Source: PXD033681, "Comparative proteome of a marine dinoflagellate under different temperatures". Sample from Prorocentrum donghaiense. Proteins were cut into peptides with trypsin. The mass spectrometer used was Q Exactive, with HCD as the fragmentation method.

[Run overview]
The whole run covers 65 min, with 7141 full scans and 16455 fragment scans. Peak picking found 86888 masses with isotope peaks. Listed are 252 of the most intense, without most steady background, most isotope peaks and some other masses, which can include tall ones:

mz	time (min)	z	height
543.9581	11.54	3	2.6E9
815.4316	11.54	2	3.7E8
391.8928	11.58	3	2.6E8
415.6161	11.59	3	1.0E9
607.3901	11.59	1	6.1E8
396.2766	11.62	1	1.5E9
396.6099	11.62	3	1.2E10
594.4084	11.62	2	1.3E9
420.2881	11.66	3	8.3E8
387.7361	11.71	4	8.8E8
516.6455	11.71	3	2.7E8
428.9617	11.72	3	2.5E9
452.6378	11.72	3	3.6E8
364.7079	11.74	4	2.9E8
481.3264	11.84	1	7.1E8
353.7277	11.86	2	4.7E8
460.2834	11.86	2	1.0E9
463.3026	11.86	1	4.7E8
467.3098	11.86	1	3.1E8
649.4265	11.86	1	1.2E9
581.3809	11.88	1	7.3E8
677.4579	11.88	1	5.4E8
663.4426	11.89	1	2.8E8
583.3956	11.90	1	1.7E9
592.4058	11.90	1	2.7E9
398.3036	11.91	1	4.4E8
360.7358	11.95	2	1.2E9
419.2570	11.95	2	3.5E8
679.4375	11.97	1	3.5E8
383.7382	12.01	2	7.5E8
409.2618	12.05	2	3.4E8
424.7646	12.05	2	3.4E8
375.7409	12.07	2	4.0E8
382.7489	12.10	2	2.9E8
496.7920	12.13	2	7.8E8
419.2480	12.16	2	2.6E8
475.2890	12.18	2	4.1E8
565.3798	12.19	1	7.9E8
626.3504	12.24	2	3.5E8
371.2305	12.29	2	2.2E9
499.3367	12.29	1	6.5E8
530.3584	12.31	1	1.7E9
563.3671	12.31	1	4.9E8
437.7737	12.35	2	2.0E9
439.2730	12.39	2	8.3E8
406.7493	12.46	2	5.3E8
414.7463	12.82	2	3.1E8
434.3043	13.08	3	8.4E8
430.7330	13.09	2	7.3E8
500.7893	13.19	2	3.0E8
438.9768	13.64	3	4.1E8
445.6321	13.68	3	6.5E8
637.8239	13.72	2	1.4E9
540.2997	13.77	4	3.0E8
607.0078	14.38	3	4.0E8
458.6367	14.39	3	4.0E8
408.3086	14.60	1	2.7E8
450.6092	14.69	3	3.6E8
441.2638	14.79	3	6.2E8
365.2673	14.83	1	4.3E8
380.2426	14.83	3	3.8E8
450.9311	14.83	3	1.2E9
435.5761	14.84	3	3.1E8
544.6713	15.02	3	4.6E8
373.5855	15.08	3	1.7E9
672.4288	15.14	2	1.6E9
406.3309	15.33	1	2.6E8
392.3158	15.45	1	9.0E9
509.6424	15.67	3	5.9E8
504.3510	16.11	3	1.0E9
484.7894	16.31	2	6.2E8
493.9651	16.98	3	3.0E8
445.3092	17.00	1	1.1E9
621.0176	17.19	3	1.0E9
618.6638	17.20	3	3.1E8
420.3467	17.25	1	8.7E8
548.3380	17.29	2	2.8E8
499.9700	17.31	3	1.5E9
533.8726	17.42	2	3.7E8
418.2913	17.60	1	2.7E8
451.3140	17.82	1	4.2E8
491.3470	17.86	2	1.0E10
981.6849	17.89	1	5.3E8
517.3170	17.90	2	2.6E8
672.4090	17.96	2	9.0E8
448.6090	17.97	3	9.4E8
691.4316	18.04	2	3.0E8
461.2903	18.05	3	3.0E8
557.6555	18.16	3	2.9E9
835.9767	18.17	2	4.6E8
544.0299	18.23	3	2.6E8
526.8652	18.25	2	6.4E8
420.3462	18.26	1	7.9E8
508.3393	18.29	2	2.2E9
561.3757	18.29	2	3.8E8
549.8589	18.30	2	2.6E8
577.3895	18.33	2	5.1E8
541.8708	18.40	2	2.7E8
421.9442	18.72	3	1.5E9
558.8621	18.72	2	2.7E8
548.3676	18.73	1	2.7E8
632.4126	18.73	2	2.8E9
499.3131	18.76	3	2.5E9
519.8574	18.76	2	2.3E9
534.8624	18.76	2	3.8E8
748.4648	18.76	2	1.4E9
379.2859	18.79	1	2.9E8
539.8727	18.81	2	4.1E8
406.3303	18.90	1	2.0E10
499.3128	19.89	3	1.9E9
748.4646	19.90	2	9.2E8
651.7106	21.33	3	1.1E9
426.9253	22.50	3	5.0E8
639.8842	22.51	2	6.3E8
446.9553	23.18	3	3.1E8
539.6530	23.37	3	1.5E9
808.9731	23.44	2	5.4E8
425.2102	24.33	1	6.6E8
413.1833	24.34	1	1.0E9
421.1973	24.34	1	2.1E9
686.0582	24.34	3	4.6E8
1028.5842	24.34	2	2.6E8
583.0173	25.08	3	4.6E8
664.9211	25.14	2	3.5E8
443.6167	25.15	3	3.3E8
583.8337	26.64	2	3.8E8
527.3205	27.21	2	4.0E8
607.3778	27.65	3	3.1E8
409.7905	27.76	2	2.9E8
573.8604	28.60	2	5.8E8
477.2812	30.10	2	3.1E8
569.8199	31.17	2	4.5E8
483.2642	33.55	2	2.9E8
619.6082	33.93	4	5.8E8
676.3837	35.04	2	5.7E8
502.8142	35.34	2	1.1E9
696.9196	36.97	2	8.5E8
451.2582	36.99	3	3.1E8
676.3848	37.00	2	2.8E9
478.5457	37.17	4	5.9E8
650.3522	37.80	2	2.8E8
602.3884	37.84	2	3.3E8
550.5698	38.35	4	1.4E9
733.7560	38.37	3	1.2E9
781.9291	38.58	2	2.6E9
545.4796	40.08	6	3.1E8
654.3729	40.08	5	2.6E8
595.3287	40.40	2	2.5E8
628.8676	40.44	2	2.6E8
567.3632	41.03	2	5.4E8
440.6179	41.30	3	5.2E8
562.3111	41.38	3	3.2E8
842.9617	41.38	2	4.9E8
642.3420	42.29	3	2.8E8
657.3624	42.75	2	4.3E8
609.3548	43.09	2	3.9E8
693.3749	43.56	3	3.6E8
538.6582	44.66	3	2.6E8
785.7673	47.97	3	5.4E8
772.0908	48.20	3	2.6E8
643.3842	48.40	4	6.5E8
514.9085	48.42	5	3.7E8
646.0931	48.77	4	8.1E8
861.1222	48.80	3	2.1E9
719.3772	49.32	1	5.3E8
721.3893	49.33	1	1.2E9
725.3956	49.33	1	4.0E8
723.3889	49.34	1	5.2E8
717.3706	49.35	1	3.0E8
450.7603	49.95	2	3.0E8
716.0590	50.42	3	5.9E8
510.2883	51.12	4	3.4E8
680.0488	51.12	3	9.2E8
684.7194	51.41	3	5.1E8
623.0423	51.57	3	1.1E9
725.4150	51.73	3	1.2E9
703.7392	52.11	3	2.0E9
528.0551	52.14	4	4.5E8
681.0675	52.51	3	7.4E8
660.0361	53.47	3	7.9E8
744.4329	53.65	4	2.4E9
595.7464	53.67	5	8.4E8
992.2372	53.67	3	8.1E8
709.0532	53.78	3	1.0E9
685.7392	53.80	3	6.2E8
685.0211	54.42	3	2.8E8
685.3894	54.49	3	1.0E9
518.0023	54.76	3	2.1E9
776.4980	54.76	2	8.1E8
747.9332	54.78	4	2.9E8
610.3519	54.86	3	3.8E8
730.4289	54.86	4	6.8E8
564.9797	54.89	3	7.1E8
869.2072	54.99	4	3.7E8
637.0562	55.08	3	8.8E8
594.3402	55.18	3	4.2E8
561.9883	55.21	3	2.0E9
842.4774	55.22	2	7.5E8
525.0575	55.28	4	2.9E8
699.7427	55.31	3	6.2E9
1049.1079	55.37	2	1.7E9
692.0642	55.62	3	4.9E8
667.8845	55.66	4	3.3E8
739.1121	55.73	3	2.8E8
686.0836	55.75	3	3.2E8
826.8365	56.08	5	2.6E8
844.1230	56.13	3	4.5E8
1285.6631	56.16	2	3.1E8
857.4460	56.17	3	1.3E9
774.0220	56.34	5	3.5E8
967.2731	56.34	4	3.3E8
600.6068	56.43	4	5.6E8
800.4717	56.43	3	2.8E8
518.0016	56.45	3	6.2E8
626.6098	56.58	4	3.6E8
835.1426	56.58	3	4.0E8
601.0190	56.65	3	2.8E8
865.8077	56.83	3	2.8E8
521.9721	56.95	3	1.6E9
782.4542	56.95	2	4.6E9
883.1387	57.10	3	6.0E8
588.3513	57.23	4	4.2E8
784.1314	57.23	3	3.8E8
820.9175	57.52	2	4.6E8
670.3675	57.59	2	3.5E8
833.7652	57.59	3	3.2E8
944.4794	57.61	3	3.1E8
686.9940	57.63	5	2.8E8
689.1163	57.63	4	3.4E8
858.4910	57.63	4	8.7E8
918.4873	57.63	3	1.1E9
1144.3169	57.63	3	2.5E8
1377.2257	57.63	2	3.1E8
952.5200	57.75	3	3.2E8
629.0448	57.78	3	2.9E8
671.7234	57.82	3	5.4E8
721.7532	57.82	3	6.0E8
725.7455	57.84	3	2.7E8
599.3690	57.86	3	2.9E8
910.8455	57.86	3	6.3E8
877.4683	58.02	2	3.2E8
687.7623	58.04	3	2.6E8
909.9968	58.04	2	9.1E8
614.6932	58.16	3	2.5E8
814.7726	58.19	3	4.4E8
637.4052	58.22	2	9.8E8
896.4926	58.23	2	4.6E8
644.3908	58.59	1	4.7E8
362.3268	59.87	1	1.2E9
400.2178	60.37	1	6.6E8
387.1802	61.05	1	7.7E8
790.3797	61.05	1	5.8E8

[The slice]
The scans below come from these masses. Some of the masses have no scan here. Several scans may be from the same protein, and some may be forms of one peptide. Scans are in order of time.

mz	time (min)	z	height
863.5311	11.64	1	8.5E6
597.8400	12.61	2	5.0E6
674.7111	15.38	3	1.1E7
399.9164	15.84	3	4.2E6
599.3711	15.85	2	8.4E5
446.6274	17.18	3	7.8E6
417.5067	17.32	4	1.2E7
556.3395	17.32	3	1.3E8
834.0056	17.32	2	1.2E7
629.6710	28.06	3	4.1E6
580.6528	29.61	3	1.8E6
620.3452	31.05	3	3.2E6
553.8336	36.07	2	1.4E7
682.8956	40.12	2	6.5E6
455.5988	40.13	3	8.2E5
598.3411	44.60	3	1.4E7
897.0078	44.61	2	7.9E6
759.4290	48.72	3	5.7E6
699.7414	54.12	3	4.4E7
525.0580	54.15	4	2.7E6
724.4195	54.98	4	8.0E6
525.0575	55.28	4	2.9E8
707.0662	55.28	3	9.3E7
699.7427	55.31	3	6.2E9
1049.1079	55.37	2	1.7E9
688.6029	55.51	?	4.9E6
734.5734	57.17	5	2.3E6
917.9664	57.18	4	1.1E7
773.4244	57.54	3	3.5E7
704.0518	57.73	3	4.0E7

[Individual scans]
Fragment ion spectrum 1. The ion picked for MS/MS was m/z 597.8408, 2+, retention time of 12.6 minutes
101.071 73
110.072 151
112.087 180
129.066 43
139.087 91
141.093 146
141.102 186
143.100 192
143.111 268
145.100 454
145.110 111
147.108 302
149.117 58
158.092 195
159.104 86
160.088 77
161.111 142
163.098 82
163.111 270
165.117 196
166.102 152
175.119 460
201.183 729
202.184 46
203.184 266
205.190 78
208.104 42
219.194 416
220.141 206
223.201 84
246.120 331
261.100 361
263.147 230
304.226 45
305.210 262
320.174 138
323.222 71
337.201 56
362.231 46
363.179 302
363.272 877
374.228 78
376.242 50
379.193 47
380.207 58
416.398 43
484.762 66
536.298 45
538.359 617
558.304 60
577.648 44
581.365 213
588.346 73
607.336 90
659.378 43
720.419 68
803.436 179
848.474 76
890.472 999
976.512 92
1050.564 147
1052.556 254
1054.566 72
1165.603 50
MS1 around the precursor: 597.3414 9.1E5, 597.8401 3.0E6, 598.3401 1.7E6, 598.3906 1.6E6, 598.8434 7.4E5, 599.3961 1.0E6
Assigned peaks: y_1+ +R 175.119; y_5+ 588.346; y_6+ +A 659.378; y_8+ +GS 803.436; b_3+ +[iTRAQ8plex]-SGS 536.298; b_4+ +A 607.336; b_5+ +L 720.419; b_6+ +Q 848.474; y_1-NH3+ 158.092; Imm-Q 101.071; Imm-R-NH3 112.087; whole tag 305.210
Assignment: [iTRAQ8plex]-SGSALQATR - 85%

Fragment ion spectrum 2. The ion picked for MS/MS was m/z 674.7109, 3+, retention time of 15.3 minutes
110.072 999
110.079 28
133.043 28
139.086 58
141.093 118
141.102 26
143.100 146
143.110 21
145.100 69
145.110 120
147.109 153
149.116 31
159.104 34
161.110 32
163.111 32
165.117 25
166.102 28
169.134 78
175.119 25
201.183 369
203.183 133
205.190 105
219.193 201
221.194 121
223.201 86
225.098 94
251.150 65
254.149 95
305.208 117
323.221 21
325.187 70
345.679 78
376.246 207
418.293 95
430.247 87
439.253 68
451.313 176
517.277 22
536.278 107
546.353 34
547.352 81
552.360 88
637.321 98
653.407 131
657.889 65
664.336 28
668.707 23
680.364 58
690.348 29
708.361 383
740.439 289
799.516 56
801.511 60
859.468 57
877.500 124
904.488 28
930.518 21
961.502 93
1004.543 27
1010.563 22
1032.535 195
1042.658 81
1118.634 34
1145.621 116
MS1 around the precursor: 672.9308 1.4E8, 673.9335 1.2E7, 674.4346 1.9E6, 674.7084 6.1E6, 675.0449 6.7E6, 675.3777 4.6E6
Assigned peaks: y_1+ +K[iTRAQ8plex] 451.313; y_2+ +T 552.360; y_3+ +T 653.407; y_4+ +S 740.439; y_5+ +H 877.500; y_5++ 439.253; y_8+ +GAL 1118.634; y_10++ +PV 657.889; b_1+ +[iTRAQ8plex]-A 376.246; b_2+ +C[Carbamidomethyl] 536.278; b_3+ +T 637.321; b_4+ +A 708.361; b_6+ +PV 904.488; b_7+ +G 961.502; b_8+ +A 1032.535; b_9+ +L 1145.621; y_5-H2O++ 430.247; b_4-H2O+ 690.348; a_4+ 680.364; a_8+ 1004.543; precursor-H2O+++ 668.707; internal HS 225.098; internal LH 251.150; internal PVG 254.149; internal APVG 325.187; Imm-H 110.072; Imm-C(cam) 133.043; whole tag 305.208
Assignment: [iTRAQ8plex]-AC[Carbamidomethyl]TAPVGALHSTTK[iTRAQ8plex] - 99%

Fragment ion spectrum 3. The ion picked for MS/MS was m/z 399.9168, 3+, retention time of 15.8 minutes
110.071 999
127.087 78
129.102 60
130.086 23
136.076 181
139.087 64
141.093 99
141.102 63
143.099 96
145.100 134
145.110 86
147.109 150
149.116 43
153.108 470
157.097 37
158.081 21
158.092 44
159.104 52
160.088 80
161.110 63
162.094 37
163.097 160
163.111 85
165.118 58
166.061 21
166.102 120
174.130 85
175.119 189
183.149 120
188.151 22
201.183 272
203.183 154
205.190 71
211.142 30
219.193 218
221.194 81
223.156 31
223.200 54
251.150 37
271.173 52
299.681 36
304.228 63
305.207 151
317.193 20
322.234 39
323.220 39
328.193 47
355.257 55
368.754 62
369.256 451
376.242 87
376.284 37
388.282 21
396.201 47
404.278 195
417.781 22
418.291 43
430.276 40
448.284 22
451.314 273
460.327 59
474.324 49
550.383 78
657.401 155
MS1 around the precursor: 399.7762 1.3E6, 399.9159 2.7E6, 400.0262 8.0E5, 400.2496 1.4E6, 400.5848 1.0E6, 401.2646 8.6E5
Assigned peaks: y_1+ +R 175.119; y_3+ +AA 317.193; y_4+ +L 430.276; y_7+ +GGL 657.401; b_1+ +[iTRAQ8plex]-V 404.278; b_2++ +H 271.173; b_3++ +G 299.681; b_4++ +G 328.193; y_1-NH3+ 158.092; a_1+ 376.284; Imm-H 110.071
Assignment: [iTRAQ8plex]-VHGGLLAAR - 99%

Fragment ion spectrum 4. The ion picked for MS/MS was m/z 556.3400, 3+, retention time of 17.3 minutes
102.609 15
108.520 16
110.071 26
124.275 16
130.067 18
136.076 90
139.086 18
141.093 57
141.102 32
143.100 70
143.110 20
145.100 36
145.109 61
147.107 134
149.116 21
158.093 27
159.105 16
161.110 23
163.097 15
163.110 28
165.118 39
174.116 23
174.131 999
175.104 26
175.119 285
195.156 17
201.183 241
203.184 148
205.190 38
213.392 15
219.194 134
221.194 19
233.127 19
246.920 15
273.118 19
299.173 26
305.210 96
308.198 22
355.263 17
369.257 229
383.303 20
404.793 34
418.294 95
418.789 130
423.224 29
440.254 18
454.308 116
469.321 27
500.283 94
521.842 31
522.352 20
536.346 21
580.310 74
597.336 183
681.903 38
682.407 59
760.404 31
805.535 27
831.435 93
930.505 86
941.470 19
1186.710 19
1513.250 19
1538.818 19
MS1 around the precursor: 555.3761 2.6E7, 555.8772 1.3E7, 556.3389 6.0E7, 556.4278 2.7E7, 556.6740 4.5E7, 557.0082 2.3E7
Assigned peaks: y_1+ +R 175.119; y_4+ +PID 500.283; y_5+ +P 597.336; y_5++ 299.173; y_6+ +Y 760.404; y_7+ +A 831.435; y_8+ +V 930.505; b_1++ +[iTRAQ8plex]-K[iTRAQ8plex] 369.257; b_2++ +V 418.789; b_3++ +A 454.308; y_1-NH3+ 158.093; y_2-NH3+ 273.118; y_5-NH3+ 580.310; internal PPI 308.198; internal PPID 423.224; Imm-Y 136.076; whole tag 305.210
Assignment: [iTRAQ8plex]-K[iTRAQ8plex]VAYPPIDR - 99%

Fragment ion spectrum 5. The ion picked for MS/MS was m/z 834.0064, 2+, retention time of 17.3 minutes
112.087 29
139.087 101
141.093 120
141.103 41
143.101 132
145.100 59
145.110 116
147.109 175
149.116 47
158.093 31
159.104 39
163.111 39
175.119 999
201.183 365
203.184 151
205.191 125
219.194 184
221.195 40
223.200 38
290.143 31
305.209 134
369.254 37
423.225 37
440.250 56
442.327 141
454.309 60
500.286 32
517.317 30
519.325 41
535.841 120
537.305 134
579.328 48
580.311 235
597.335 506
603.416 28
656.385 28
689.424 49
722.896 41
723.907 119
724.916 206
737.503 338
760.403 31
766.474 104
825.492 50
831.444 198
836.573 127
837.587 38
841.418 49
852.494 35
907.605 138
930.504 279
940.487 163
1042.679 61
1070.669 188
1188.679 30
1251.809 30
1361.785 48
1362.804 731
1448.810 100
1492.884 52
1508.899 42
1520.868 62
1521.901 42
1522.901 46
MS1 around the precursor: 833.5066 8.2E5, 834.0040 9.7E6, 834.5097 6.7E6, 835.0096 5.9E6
The same neutral mass as scan 4, in a different charge state and at about the same time. The peaks in common include scan 4's y_1+, y_4+, y_5+, y_6+, y_7+ and y_8+.
Assigned peaks: y_1+ +R 175.119; y_2+ +D 290.143; y_4+ +PI 500.286; y_5+ +P 597.335; y_6+ +Y 760.403; y_7+ +A 831.444; y_8+ +V 930.504; b_1+ +[iTRAQ8plex]-K[iTRAQ8plex] 737.503; b_2+ +V 836.573; b_3+ +A 907.605; b_4+ +Y 1070.669; b_4++ 535.841; b_7++ +PPI 689.424; b_8+ +D 1492.884; y_1-NH3+ 158.093; y_5-H2O+ 579.328; y_5-NH3+ 580.311; a_4+ 1042.679; precursor-NH3++ 825.492; Imm-R-NH3 112.087; whole tag 305.209
Assignment: [iTRAQ8plex]-K[iTRAQ8plex]VAYPPIDR - 99%

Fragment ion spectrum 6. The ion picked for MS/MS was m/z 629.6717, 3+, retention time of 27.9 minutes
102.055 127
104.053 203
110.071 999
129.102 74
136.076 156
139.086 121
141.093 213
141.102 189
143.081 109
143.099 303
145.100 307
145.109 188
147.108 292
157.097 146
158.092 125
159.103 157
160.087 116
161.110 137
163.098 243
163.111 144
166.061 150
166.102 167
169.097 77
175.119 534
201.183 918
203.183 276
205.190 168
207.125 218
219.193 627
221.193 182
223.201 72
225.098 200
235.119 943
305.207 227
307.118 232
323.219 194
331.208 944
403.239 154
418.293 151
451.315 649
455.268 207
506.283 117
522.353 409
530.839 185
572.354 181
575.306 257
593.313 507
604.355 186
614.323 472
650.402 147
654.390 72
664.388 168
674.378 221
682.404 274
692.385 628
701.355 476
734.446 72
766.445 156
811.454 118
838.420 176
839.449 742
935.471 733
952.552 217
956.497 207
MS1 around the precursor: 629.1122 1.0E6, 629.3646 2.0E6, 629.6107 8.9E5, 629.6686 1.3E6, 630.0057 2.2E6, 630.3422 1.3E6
Assigned peaks: y_1+ +R 175.119; y_3+ +GV 331.208; y_6+ +PAD 614.323; y_7+ +S 701.355; y_8+ +H 838.420; y_9+ +P 935.471; b_2+ +[iTRAQ8plex]-SN 506.283; b_3+ +S 593.313; b_4+ +V 692.385; b_5+ +F 839.449; b_6+ +I 952.552; y_1-NH3+ 158.092; b_3-H2O+ 575.306; b_4-H2O+ 674.378; a_4+ 664.388; a_5+ 811.454; Imm-H 110.071
Assignment: [iTRAQ8plex]-SNSVFIPHSPADGVR - 99%

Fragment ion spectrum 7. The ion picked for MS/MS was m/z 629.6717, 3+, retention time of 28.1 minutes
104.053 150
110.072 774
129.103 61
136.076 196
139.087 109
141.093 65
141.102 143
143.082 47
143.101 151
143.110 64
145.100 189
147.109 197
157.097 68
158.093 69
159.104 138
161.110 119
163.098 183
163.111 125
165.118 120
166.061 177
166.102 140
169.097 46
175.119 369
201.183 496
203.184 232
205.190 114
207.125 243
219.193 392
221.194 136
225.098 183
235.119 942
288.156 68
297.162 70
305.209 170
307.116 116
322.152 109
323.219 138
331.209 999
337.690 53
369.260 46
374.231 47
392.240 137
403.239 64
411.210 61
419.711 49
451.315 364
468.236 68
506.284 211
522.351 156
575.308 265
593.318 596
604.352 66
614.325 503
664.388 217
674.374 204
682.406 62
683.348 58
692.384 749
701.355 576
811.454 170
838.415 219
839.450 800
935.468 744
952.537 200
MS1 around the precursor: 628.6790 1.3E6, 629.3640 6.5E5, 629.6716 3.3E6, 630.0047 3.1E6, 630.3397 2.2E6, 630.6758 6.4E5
Same precursor as scan 6 and at about the same time. Recurring here: that scan's b_5+, b_6+, y_1+, y_3+, y_6+, y_7+, y_8+ and y_9+.
Assigned peaks: y_1+ +R 175.119; y_3+ +GV 331.209; y_6+ +PAD 614.325; y_7+ +S 701.355; y_8+ +H 838.415; y_8++ 419.711; y_9+ +P 935.468; y_9++ 468.236; b_1+ +[iTRAQ8plex]-S 392.240; b_2+ +N 506.284; b_3+ +S 593.318; b_4+ +V 692.384; b_5+ +F 839.450; b_6+ +I 952.537; y_1-NH3+ 158.093; y_7-H2O+ 683.348; b_3-H2O+ 575.308; b_4-H2O+ 674.374; a_4+ 664.388; a_5+ 811.454; internal GV-CO 129.103; internal PA-CO 141.102; internal GV 157.097; internal PA 169.097; internal PH-CO 207.125; internal HS 225.098; internal PH 235.119; internal PHS 322.152; Imm-H 110.072
Assignment: [iTRAQ8plex]-SNSVFIPHSPADGVR - 99%

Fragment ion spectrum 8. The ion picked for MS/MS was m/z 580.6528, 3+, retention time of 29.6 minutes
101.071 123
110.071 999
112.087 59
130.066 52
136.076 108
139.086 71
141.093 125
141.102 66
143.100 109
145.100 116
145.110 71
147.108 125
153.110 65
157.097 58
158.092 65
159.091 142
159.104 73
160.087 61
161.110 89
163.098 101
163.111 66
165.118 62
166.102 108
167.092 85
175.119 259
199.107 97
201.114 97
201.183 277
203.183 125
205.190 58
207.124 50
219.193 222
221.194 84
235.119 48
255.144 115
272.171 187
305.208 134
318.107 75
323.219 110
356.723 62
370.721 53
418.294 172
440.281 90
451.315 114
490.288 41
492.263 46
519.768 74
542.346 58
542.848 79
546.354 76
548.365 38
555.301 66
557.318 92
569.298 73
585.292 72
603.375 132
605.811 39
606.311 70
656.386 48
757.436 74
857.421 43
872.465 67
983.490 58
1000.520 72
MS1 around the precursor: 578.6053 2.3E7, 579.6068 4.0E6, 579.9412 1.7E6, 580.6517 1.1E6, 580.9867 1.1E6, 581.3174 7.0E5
Assigned peaks: y_1+ +R 175.119; y_2+ +P 272.171; y_4+ +WV 557.318; y_5+ +V 656.386; y_6+ +T 757.436; y_7+ +D 872.465; y_8+ +Q 1000.520; y_9++ +H 569.298; b_1+ +[iTRAQ8plex]-L 418.294; b_2+ +Q 546.354; b_3+ +G 603.375; b_4++ +H 370.721; b_6++ +QD 492.263; y_1-NH3+ 158.092; y_2-NH3+ 255.144; y_8-NH3+ 983.490; Imm-Q 101.071; Imm-H 110.071; Imm-R-NH3 112.087; Imm-W 159.091
Assignment: [iTRAQ8plex]-LQGHQDTVWVPR - 99%

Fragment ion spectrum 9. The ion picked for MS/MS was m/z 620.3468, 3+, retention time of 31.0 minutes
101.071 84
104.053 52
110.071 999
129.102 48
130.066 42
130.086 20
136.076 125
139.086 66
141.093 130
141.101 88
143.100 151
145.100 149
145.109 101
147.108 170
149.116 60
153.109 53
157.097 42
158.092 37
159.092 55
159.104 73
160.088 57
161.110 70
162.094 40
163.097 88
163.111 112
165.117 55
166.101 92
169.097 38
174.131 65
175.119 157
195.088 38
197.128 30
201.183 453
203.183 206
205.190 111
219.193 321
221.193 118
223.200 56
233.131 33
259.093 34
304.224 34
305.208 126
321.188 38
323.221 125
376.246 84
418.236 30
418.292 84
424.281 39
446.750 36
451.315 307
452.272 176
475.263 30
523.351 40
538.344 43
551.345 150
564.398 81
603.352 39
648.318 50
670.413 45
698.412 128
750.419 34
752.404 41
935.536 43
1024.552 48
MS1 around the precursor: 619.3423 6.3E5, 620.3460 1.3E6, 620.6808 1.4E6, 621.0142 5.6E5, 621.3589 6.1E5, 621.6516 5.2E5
Assigned peaks: y_1+ +K[iTRAQ8plex] 451.315; y_2+ +L 564.398; y_8+ 1024.552; b_2+ +[iTRAQ8plex]-FV 551.345; b_3+ +F 698.412; b_4++ +H 418.236; b_5++ +G 446.750; b_6++ +G 475.263; b_10++ 648.318; a_1+ 424.281; a_2+ 523.351; a_3+ 670.413; Imm-H 110.071; whole tag 305.208
Assignment: [iTRAQ8plex]-FVFHGGSGSDLK[iTRAQ8plex] - 80%

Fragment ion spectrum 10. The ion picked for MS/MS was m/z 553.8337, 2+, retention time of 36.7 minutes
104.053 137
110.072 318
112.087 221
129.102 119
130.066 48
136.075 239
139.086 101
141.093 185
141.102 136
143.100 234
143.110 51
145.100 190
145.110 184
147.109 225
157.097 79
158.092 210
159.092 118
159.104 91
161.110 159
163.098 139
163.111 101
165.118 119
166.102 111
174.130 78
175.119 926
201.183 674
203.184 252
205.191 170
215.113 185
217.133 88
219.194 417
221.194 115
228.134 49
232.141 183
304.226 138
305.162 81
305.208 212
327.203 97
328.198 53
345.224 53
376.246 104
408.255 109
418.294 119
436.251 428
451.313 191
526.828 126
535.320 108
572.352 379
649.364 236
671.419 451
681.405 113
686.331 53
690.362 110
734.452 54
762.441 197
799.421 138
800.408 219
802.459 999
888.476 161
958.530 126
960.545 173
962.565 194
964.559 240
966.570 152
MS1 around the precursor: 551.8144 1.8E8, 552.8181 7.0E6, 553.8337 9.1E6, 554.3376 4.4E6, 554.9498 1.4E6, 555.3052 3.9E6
Assigned peaks: y_1+ +R 175.119; y_2+ +G 232.141; y_3+ +I 345.224; y_6+ +GGL 572.352; y_7+ +V 671.419; b_1+ +[iTRAQ8plex]-M 436.251; b_2+ +V 535.320; b_4+ +GG 649.364; b_5+ +L 762.441; y_1-NH3+ 158.092; y_2-NH3+ 215.113; y_3-NH3+ 328.198; a_1+ 408.255; a_5+ 734.452; internal GGL 228.134; internal VGGL 327.203; Imm-M 104.053; Imm-R-NH3 112.087
Assignment: [iTRAQ8plex]-MVGGLIGR - 90%

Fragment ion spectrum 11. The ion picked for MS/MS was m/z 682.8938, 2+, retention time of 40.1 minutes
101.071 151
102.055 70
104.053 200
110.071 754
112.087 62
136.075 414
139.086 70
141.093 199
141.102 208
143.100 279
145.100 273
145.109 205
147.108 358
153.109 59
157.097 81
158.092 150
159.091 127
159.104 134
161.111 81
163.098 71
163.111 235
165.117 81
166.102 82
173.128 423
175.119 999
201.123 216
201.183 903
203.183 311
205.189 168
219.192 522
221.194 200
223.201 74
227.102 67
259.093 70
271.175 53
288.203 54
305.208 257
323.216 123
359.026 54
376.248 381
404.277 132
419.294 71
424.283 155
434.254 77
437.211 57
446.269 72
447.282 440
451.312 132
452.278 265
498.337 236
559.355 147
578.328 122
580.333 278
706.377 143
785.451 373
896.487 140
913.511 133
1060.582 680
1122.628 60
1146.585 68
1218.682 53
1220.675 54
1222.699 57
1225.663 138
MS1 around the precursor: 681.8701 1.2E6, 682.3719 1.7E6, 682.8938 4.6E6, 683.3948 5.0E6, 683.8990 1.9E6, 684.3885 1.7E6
Assigned peaks: y_1+ +R 175.119; y_2+ +L 288.203; y_4+ +GT 446.269; y_5+ +L 559.355; y_7+ +PE 785.451; y_8+ +Q 913.511; b_1+ +[iTRAQ8plex]-F 452.278; b_2+ +Q 580.333; y_1-NH3+ 158.092; y_2-NH3+ 271.175; y_8-NH3+ 896.487; a_1+ 424.283; Imm-Q 101.071; Imm-E 102.055; Imm-R-NH3 112.087
Assignment: [iTRAQ8plex]-FQPELGTLR - 85%

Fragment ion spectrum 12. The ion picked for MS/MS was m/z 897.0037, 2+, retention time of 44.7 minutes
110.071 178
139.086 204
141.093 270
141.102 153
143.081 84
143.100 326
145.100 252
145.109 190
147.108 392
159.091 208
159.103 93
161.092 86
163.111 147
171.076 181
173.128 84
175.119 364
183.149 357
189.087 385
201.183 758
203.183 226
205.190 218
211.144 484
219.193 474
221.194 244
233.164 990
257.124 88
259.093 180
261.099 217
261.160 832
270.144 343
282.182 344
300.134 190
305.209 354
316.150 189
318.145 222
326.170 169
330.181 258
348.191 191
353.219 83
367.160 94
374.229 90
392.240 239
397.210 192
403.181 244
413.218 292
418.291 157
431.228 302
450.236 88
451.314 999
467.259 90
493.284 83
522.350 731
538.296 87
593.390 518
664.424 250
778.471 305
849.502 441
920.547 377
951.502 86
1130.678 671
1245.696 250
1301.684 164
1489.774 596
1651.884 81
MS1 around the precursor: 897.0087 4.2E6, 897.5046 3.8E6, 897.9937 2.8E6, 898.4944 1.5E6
Assigned peaks: y_1+ +K[iTRAQ8plex] 451.314; y_2+ +A 522.350; y_3+ +A 593.390; y_4+ +A 664.424; y_5+ +N 778.471; y_6+ +A 849.502; y_7+ +A 920.547; y_9+ +PL 1130.678; y_10+ +D 1245.696; b_2+ +LF 261.160; b_3+ +S 348.191; b_3-H2O+ 330.181; b_4-H2O+ 431.228; a_2+ 233.164; internal AAN 257.124; internal PLA 282.182; internal TVD 316.150; internal DPL 326.170; internal PLAA 353.219; internal DPLA 397.210; internal STVD 403.181; internal PLAAN 467.259; internal PLAANA 538.296; whole tag 305.209
Assignment: LFSTVDPLAANAAAK[iTRAQ8plex] - 99%

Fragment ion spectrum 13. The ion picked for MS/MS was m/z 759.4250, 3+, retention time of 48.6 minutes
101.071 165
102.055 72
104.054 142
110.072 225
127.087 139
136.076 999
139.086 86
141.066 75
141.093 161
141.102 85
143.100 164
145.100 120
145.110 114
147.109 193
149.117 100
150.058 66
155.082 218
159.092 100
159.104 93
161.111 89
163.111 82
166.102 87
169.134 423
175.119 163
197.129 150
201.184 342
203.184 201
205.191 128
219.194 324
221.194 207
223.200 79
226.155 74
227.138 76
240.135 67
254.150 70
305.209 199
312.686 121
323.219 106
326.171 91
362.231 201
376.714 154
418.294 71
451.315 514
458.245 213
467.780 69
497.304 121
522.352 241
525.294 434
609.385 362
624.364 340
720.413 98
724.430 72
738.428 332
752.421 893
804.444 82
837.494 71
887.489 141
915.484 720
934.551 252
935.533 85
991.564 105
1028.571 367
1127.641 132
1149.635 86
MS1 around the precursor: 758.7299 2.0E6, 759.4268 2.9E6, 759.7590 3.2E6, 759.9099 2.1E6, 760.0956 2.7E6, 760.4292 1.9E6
Assigned peaks: y_1+ +K[iTRAQ8plex] 451.315; y_2+ +A 522.352; y_3+ +S 609.385; y_4+ +E 738.428; y_5+ +V 837.494; y_6+ +P 934.551; y_6++ 467.780; y_7+ +G 991.564; y_9+ +GT 1149.635; b_1+ +[iTRAQ8plex]-G 362.231; b_2+ +Y 525.294; b_3+ +V 624.364; b_4+ +Q 752.421; b_5+ +Y 915.484; b_6+ +I 1028.571; b_7+ +V 1127.641; y_4-H2O+ 720.413; a_2+ 497.304; a_4+ 724.430; a_5+ 887.489; internal GP-CO 127.087; internal GP 155.082; internal PV-CO 169.134; internal PV 197.129; internal GPV 254.150; internal PVE 326.171; Imm-Q 101.071; Imm-E 102.055; Imm-Y 136.076; whole tag 305.209
Assignment: [iTRAQ8plex]-GYVQYIVGTGPVESAK[iTRAQ8plex] - 99%

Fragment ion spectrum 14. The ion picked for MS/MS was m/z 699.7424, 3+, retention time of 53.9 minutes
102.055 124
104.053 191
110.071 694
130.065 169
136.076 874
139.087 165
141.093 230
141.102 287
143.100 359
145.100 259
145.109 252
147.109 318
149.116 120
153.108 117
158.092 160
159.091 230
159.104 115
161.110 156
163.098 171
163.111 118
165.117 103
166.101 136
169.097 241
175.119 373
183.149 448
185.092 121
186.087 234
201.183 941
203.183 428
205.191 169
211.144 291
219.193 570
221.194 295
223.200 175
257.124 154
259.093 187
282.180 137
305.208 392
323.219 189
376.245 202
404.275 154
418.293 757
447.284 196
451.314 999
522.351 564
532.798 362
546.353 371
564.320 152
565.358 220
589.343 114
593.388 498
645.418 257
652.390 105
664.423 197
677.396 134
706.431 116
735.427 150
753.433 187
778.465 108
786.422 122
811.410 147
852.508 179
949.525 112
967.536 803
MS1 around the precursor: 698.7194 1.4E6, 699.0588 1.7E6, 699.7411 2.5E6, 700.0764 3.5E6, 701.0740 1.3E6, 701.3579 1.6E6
Against scan 12, the neutral mass is about 304.21 Da heavier. Recurring here: that scan's y_1+, y_2+, y_3+, y_4+ and y_5+. Moved by the same mass: that scan's b_2+ to 565.358, b_3+ to 652.390.
Assigned peaks: y_1+ +K[iTRAQ8plex] 451.314; y_2+ +A 522.351; y_3+ +A 593.388; y_4+ +A 664.423; y_5+ +N 778.465; b_1+ +[iTRAQ8plex]-L 418.293; b_2+ +F 565.358; b_3+ +S 652.390; b_4+ +T 753.433; b_5+ +V 852.508; b_6+ +D 967.536; b_4-H2O+ 735.427; b_6-H2O+ 949.525; internal AAN 257.124; internal PLA 282.180; whole tag 305.208
Assignment: [iTRAQ8plex]-LFSTVDPLAANAAAK[iTRAQ8plex] - 99%

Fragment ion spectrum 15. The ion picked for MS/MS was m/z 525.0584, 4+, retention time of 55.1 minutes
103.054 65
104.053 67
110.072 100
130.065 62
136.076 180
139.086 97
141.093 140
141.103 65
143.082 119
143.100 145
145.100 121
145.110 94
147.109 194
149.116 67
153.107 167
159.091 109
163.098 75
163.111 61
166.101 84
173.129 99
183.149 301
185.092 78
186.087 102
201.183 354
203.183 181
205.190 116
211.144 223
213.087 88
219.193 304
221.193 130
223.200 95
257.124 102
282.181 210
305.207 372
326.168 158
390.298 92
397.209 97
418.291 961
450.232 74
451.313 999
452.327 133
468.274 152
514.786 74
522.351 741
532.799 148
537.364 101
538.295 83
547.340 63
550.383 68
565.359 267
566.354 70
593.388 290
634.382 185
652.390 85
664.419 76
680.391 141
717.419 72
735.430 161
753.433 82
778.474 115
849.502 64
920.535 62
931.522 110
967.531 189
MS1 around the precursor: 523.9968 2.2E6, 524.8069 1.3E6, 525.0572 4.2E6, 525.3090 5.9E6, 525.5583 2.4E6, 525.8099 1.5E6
Same neutral mass as scan 14, in a different charge state. Shared peaks include scan 14's b_3+, b_4+, b_6+, y_1+, y_2+, y_3+, y_4+ and y_5+.
Assigned peaks: y_1+ +K[iTRAQ8plex] 451.313; y_2+ +A 522.351; y_3+ +A 593.388; y_4+ +A 664.419; y_5+ +N 778.474; y_6+ +A 849.502; y_7+ +A 920.535; b_1+ +[iTRAQ8plex]-L 418.291; b_2+ +F 565.359; b_3+ +S 652.390; b_4+ +T 753.433; b_6+ +VD 967.531; b_3-H2O+ 634.382; b_4-H2O+ 735.430; a_1+ 390.298; a_2+ 537.364; internal AA 143.082; internal PL-CO 183.149; internal DP-CO 185.092; internal AN 186.087; internal PL 211.144; internal DP 213.087; internal AAN 257.124; internal DPL 326.168; internal PLAANA 538.295; whole tag 305.207
Assignment: [iTRAQ8plex]-LFSTVDPLAANAAAK[iTRAQ8plex] - 99%

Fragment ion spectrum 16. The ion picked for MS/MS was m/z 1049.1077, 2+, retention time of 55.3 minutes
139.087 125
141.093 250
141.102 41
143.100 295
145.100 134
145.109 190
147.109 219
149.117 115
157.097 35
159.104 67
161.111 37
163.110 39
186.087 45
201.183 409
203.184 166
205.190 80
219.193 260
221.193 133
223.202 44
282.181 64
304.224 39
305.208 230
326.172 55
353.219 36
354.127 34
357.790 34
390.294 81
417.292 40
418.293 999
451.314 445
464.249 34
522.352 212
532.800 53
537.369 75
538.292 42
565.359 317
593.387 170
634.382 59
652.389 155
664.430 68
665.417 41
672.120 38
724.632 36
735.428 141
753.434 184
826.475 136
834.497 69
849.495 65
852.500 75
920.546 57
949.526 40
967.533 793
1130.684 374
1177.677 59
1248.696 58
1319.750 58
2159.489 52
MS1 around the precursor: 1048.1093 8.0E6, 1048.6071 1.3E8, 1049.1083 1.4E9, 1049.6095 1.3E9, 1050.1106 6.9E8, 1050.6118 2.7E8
Same neutral mass as scan 15, at another charge and at about the same time. Shared peaks include scan 15's b_4+, b_6+, y_1+, y_2+, y_3+, y_4+, y_6+ and y_7+.
Assigned peaks: y_1+ +K[iTRAQ8plex] 451.314; y_2+ +A 522.352; y_3+ +A 593.387; y_4+ +A 664.430; y_6+ +AN 849.495; y_7+ +A 920.546; y_9+ +PL 1130.684; b_1+ +[iTRAQ8plex]-L 418.293; b_2+ +F 565.359; b_3+ +S 652.389; b_4+ +T 753.434; b_5+ +V 852.500; b_6+ +D 967.533; b_8+ +PL 1177.677; b_9+ +A 1248.696; b_10+ +A 1319.750; b_3-H2O+ 634.382; b_4-H2O+ 735.428; b_5-H2O+ 834.497; b_6-H2O+ 949.526; a_1+ 390.294; a_2+ 537.369; internal AN 186.087; internal PLA 282.181; internal PLAANA 538.292; whole tag 305.208
Assignment: [iTRAQ8plex]-LFSTVDPLAANAAAK[iTRAQ8plex] - 99%

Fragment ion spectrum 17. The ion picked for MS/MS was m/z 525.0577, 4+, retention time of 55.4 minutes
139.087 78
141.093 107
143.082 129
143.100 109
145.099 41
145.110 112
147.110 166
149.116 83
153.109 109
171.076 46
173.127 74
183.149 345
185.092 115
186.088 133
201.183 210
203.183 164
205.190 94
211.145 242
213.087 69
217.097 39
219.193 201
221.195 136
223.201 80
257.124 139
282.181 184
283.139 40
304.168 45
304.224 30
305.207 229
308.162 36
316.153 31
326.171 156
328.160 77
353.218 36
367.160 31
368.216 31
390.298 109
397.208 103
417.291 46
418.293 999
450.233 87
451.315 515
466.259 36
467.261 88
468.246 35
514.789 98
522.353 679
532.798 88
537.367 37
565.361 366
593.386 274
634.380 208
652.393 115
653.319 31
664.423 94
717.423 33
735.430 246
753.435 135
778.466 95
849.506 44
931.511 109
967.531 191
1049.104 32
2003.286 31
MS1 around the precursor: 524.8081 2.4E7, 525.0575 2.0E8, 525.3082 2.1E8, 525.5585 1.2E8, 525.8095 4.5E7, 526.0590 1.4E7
The same neutral mass as scan 16, in a different charge state and at about the same time. Recurring here: that scan's b_3+, b_4+, b_6+, y_1+, y_2+, y_3+, y_4+ and y_6+.
Assigned peaks: y_1+ +K[iTRAQ8plex] 451.315; y_2+ +A 522.353; y_3+ +A 593.386; y_4+ +A 664.423; y_5+ +N 778.466; y_6+ +A 849.506; b_1+ +[iTRAQ8plex]-L 418.293; b_2+ +F 565.361; b_3+ +S 652.393; b_4+ +T 753.435; b_6+ +VD 967.531; b_3-H2O+ 634.380; b_4-H2O+ 735.430; a_1+ 390.298; a_2+ 537.367; precursor++ 1049.104; internal AA 143.082; internal DP-CO 185.092; internal AN 186.088; internal DP 213.087; internal AAN 257.124; internal PLA 282.181; internal DPL 326.171; internal AANA 328.160; internal DPLA 397.208; whole tag 305.207
Assignment: [iTRAQ8plex]-LFSTVDPLAANAAAK[iTRAQ8plex] - 99%

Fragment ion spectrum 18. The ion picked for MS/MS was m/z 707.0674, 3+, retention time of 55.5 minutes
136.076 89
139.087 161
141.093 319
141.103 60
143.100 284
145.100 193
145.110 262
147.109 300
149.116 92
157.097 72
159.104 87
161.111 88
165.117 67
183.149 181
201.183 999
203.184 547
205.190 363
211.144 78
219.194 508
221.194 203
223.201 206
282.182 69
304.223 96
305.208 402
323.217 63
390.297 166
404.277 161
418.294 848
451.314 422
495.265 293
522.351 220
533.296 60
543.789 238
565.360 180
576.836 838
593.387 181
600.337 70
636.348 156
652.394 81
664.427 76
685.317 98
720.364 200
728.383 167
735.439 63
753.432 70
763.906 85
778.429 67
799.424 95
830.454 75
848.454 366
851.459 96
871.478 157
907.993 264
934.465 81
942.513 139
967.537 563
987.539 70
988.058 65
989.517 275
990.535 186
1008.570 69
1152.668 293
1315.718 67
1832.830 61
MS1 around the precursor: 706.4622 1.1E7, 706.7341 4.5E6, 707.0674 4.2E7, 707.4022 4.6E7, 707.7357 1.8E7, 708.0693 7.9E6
Assigned peaks: none
Assignment: unidentified

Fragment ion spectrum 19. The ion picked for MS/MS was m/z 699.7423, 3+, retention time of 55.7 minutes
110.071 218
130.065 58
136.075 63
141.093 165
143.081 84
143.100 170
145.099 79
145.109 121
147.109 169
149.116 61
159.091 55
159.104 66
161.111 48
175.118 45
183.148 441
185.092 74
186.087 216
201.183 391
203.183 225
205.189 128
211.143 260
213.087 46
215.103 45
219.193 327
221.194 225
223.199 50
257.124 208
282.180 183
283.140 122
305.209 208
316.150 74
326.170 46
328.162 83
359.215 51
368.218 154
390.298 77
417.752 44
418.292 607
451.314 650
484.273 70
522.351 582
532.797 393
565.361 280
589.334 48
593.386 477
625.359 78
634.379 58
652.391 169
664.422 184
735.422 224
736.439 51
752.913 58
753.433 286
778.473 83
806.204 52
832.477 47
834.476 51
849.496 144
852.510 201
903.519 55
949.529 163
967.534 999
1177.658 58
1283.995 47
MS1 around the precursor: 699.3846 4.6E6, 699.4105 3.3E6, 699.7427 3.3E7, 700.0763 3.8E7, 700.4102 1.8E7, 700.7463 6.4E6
Same precursor as scan 14, but 2 min later. The peaks in common include scan 14's b_4+, b_5+, b_6+, y_1+, y_2+, y_3+, y_4+ and y_5+.
Assigned peaks: y_1+ +K[iTRAQ8plex] 451.314; y_2+ +A 522.351; y_3+ +A 593.386; y_4+ +A 664.422; y_5+ +N 778.473; y_6+ +A 849.496; b_1+ +[iTRAQ8plex]-L 418.292; b_2+ +F 565.361; b_3+ +S 652.391; b_4+ +T 753.433; b_5+ +V 852.510; b_6+ +D 967.534; b_8+ +PL 1177.658; y_6-NH3+ 832.477; y_7-NH3+ 903.519; b_3-H2O+ 634.379; b_4-H2O+ 735.422; b_6-H2O+ 949.529; a_1+ 390.298; internal AA 143.081; internal PL-CO 183.148; internal DP-CO 185.092; internal AN 186.087; internal PL 211.143; internal DP 213.087; internal PLA 282.180; internal DPL 326.170; whole tag 305.209
Assignment: [iTRAQ8plex]-LFSTVDPLAANAAAK[iTRAQ8plex] - 99%

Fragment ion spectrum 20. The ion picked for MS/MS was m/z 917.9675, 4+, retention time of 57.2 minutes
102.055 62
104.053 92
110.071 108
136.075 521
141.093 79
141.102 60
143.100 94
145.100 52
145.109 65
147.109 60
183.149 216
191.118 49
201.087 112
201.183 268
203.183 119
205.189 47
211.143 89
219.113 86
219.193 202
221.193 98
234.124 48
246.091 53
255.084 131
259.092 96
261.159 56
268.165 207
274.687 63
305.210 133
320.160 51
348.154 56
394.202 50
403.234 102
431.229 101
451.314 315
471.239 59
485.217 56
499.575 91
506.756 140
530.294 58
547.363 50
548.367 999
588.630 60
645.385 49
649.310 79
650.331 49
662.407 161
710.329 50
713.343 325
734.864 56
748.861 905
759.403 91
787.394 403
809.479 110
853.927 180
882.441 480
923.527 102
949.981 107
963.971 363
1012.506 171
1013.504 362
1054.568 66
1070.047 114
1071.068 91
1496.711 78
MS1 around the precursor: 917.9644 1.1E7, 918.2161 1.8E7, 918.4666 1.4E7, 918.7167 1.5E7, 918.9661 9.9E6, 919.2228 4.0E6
Assigned peaks: y_1+ +K[iTRAQ8plex] 451.314; y_2+ +P 548.367; y_2++ 274.687; y_3+ +N 662.407; y_4+ +F 809.479; y_5+ +N 923.527; y_6+ +M 1054.568; b_4+ 650.331; b_5+ +H 787.394; b_5++ 394.202; b_7++ +PG 471.239; b_8+ +A 1012.506; b_8++ 506.756; b_11++ +PMG 649.310; b_12++ +Q 713.343; b_13+ +A 1496.711; b_13++ 748.861; b_15++ +PI 853.927; b_16++ +G 882.441; b_17++ +Y 963.971; b_18++ +V 1013.504; b_19++ +L 1070.047; y_3-NH3+ 645.385; a_5+ 759.403; internal PI-CO 183.149; internal FA-CO 191.118; internal AE 201.087; internal PI 211.143; internal FA 219.113; internal MN 246.091; internal EE 259.092; internal LF 261.159; internal PIG 268.165; internal GYV 320.160; internal FAE 348.154; internal PIGY 431.229; internal PMGQA 485.217; internal PIGYV 530.294; Imm-E 102.055; Imm-M 104.053; Imm-H 110.071; Imm-Y 136.075; whole tag 305.210
Assignment: [iTRAQ8plex]-SNSGHPGAPMGQAPIGYVLFAEEMNFNPK[iTRAQ8plex] - 99%

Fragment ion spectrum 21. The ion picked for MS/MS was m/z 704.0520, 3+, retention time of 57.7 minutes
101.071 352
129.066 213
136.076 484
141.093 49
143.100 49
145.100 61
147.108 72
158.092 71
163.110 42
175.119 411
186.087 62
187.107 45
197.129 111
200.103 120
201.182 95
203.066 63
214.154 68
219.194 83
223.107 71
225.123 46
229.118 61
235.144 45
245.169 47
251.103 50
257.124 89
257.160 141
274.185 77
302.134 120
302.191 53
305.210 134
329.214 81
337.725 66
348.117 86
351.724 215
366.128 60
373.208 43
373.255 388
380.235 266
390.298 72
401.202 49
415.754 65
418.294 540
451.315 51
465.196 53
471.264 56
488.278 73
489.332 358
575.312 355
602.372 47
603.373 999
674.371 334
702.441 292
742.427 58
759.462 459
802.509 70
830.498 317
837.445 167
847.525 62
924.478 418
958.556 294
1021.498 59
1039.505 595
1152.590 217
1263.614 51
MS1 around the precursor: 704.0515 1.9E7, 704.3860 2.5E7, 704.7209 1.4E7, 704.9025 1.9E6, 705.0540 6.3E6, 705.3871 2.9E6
Assigned peaks: y_1+ +R 175.119; y_2+ +V 274.185; y_3+ +V 373.255; y_4+ +D 488.278; y_5+ +S 575.312; y_6+ +V 674.371; y_7+ +Y 837.445; y_8+ +S 924.478; y_9+ +D 1039.505; y_10+ +I 1152.590; b_1+ +[iTRAQ8plex]-L 418.294; b_2+ +A 489.332; b_3+ +N 603.373; b_4+ +V 702.441; b_5+ +G 759.462; b_6+ +A 830.498; b_7+ +Q 958.556; y_1-NH3+ 158.092; y_2-NH3+ 257.160; y_9-H2O+ 1021.498; y_11-NH3+ 1263.614; b_5-NH3+ 742.427; a_1+ 390.298; a_6+ 802.509; internal GA 129.066; internal AN 186.087; internal VS 187.107; internal AQ 200.103; internal DS 203.066; internal SY-CO 223.107; internal ID 229.118; internal SY 251.103; internal GAQ 257.124; internal VSD 302.134; internal DSY-H2O 348.117; internal DSY 366.128; internal VSDV 401.202; internal DSYV 465.196; Imm-Q 101.071; Imm-Y 136.076; whole tag 305.210
Assignment: [iTRAQ8plex]-LANVGAQIDSYVSDVVR - 99%

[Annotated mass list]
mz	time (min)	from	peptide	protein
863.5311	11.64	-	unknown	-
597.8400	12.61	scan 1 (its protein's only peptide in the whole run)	[iTRAQ8plex]-SGSALQATR	RING-type E3 ubiquitin transferase (A0ABN9V3U1) (rests on one peptide)
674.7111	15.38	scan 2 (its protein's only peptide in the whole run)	[iTRAQ8plex]-AC[Carbamidomethyl]TAPVGALHSTTK[iTRAQ8plex]	Uncharacterized protein (A0ABN9TZN8) (rests on one peptide)
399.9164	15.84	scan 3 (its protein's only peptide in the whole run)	[iTRAQ8plex]-VHGGLLAAR	MGS-like domain-containing protein (A0ABN9UFV4) (rests on one peptide)
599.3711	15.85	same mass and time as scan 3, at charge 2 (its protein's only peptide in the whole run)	[iTRAQ8plex]-VHGGLLAAR	MGS-like domain-containing protein (A0ABN9UFV4) (rests on one peptide)
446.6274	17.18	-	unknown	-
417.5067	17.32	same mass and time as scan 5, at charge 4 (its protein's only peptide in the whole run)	[iTRAQ8plex]-K[iTRAQ8plex]VAYPPIDR	Uncharacterized protein (A0ABN9XPF7) (rests on one peptide)
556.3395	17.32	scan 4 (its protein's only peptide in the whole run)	[iTRAQ8plex]-K[iTRAQ8plex]VAYPPIDR	Uncharacterized protein (A0ABN9XPF7) (rests on one peptide)
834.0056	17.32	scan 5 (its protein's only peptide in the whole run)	[iTRAQ8plex]-K[iTRAQ8plex]VAYPPIDR	Uncharacterized protein (A0ABN9XPF7) (rests on one peptide)
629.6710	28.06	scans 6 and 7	[iTRAQ8plex]-SNSVFIPHSPADGVR	a variant or close relative of Band 7 domain-containing protein (A0ABN9P7D4)
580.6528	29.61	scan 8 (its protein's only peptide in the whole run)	[iTRAQ8plex]-LQGHQDTVWVPR	ABC transporter domain-containing protein (A0ABN9VCX6) (rests on one peptide)
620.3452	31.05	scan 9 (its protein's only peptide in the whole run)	[iTRAQ8plex]-FVFHGGSGSDLK[iTRAQ8plex] (uncertain)	fructose-bisphosphate aldolase (A0ABN9UNC9), if the peptide is right (rests on one peptide)
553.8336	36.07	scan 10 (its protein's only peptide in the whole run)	[iTRAQ8plex]-MVGGLIGR	K Homology domain-containing protein (A0ABN9U0A6) (rests on one peptide)
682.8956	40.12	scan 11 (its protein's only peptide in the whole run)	[iTRAQ8plex]-FQPELGTLR	Uncharacterized protein (A0ABN9S7D1) (rests on one peptide)
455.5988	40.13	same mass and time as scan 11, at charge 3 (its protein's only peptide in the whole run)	[iTRAQ8plex]-FQPELGTLR	Uncharacterized protein (A0ABN9S7D1) (rests on one peptide)
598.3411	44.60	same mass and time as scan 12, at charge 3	LFSTVDPLAANAAAK[iTRAQ8plex]	PCP
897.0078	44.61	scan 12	LFSTVDPLAANAAAK[iTRAQ8plex]	PCP
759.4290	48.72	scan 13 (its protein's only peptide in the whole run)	[iTRAQ8plex]-GYVQYIVGTGPVESAK[iTRAQ8plex]	DUF2470 domain-containing protein (A0ABN9T6S9) (rests on one peptide)
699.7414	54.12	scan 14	[iTRAQ8plex]-LFSTVDPLAANAAAK[iTRAQ8plex]	PCP
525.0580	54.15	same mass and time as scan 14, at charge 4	[iTRAQ8plex]-LFSTVDPLAANAAAK[iTRAQ8plex]	PCP
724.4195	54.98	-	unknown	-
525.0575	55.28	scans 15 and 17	[iTRAQ8plex]-LFSTVDPLAANAAAK[iTRAQ8plex]	PCP
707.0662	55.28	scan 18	unknown	-
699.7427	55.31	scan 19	[iTRAQ8plex]-LFSTVDPLAANAAAK[iTRAQ8plex]	PCP
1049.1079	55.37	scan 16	[iTRAQ8plex]-LFSTVDPLAANAAAK[iTRAQ8plex]	PCP
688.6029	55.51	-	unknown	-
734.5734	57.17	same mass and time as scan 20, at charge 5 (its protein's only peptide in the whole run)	[iTRAQ8plex]-SNSGHPGAPMGQAPIGYVLFAEEMNFNPK[iTRAQ8plex]	transketolase (A0ABN9RKV8) (rests on one peptide)
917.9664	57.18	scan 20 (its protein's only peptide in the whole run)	[iTRAQ8plex]-SNSGHPGAPMGQAPIGYVLFAEEMNFNPK[iTRAQ8plex]	transketolase (A0ABN9RKV8) (rests on one peptide)
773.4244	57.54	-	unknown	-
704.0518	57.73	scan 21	[iTRAQ8plex]-LANVGAQIDSYVSDVVR	Band 7 domain-containing protein (A0ABN9P7D4)

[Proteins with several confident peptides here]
- Scans 6, 7 and 21: 2 peptides of Band 7 domain-containing protein (PCOR1329_LOCUS466, A0ABN9P7D4, Prorocentrum cordatum) or of its close relatives.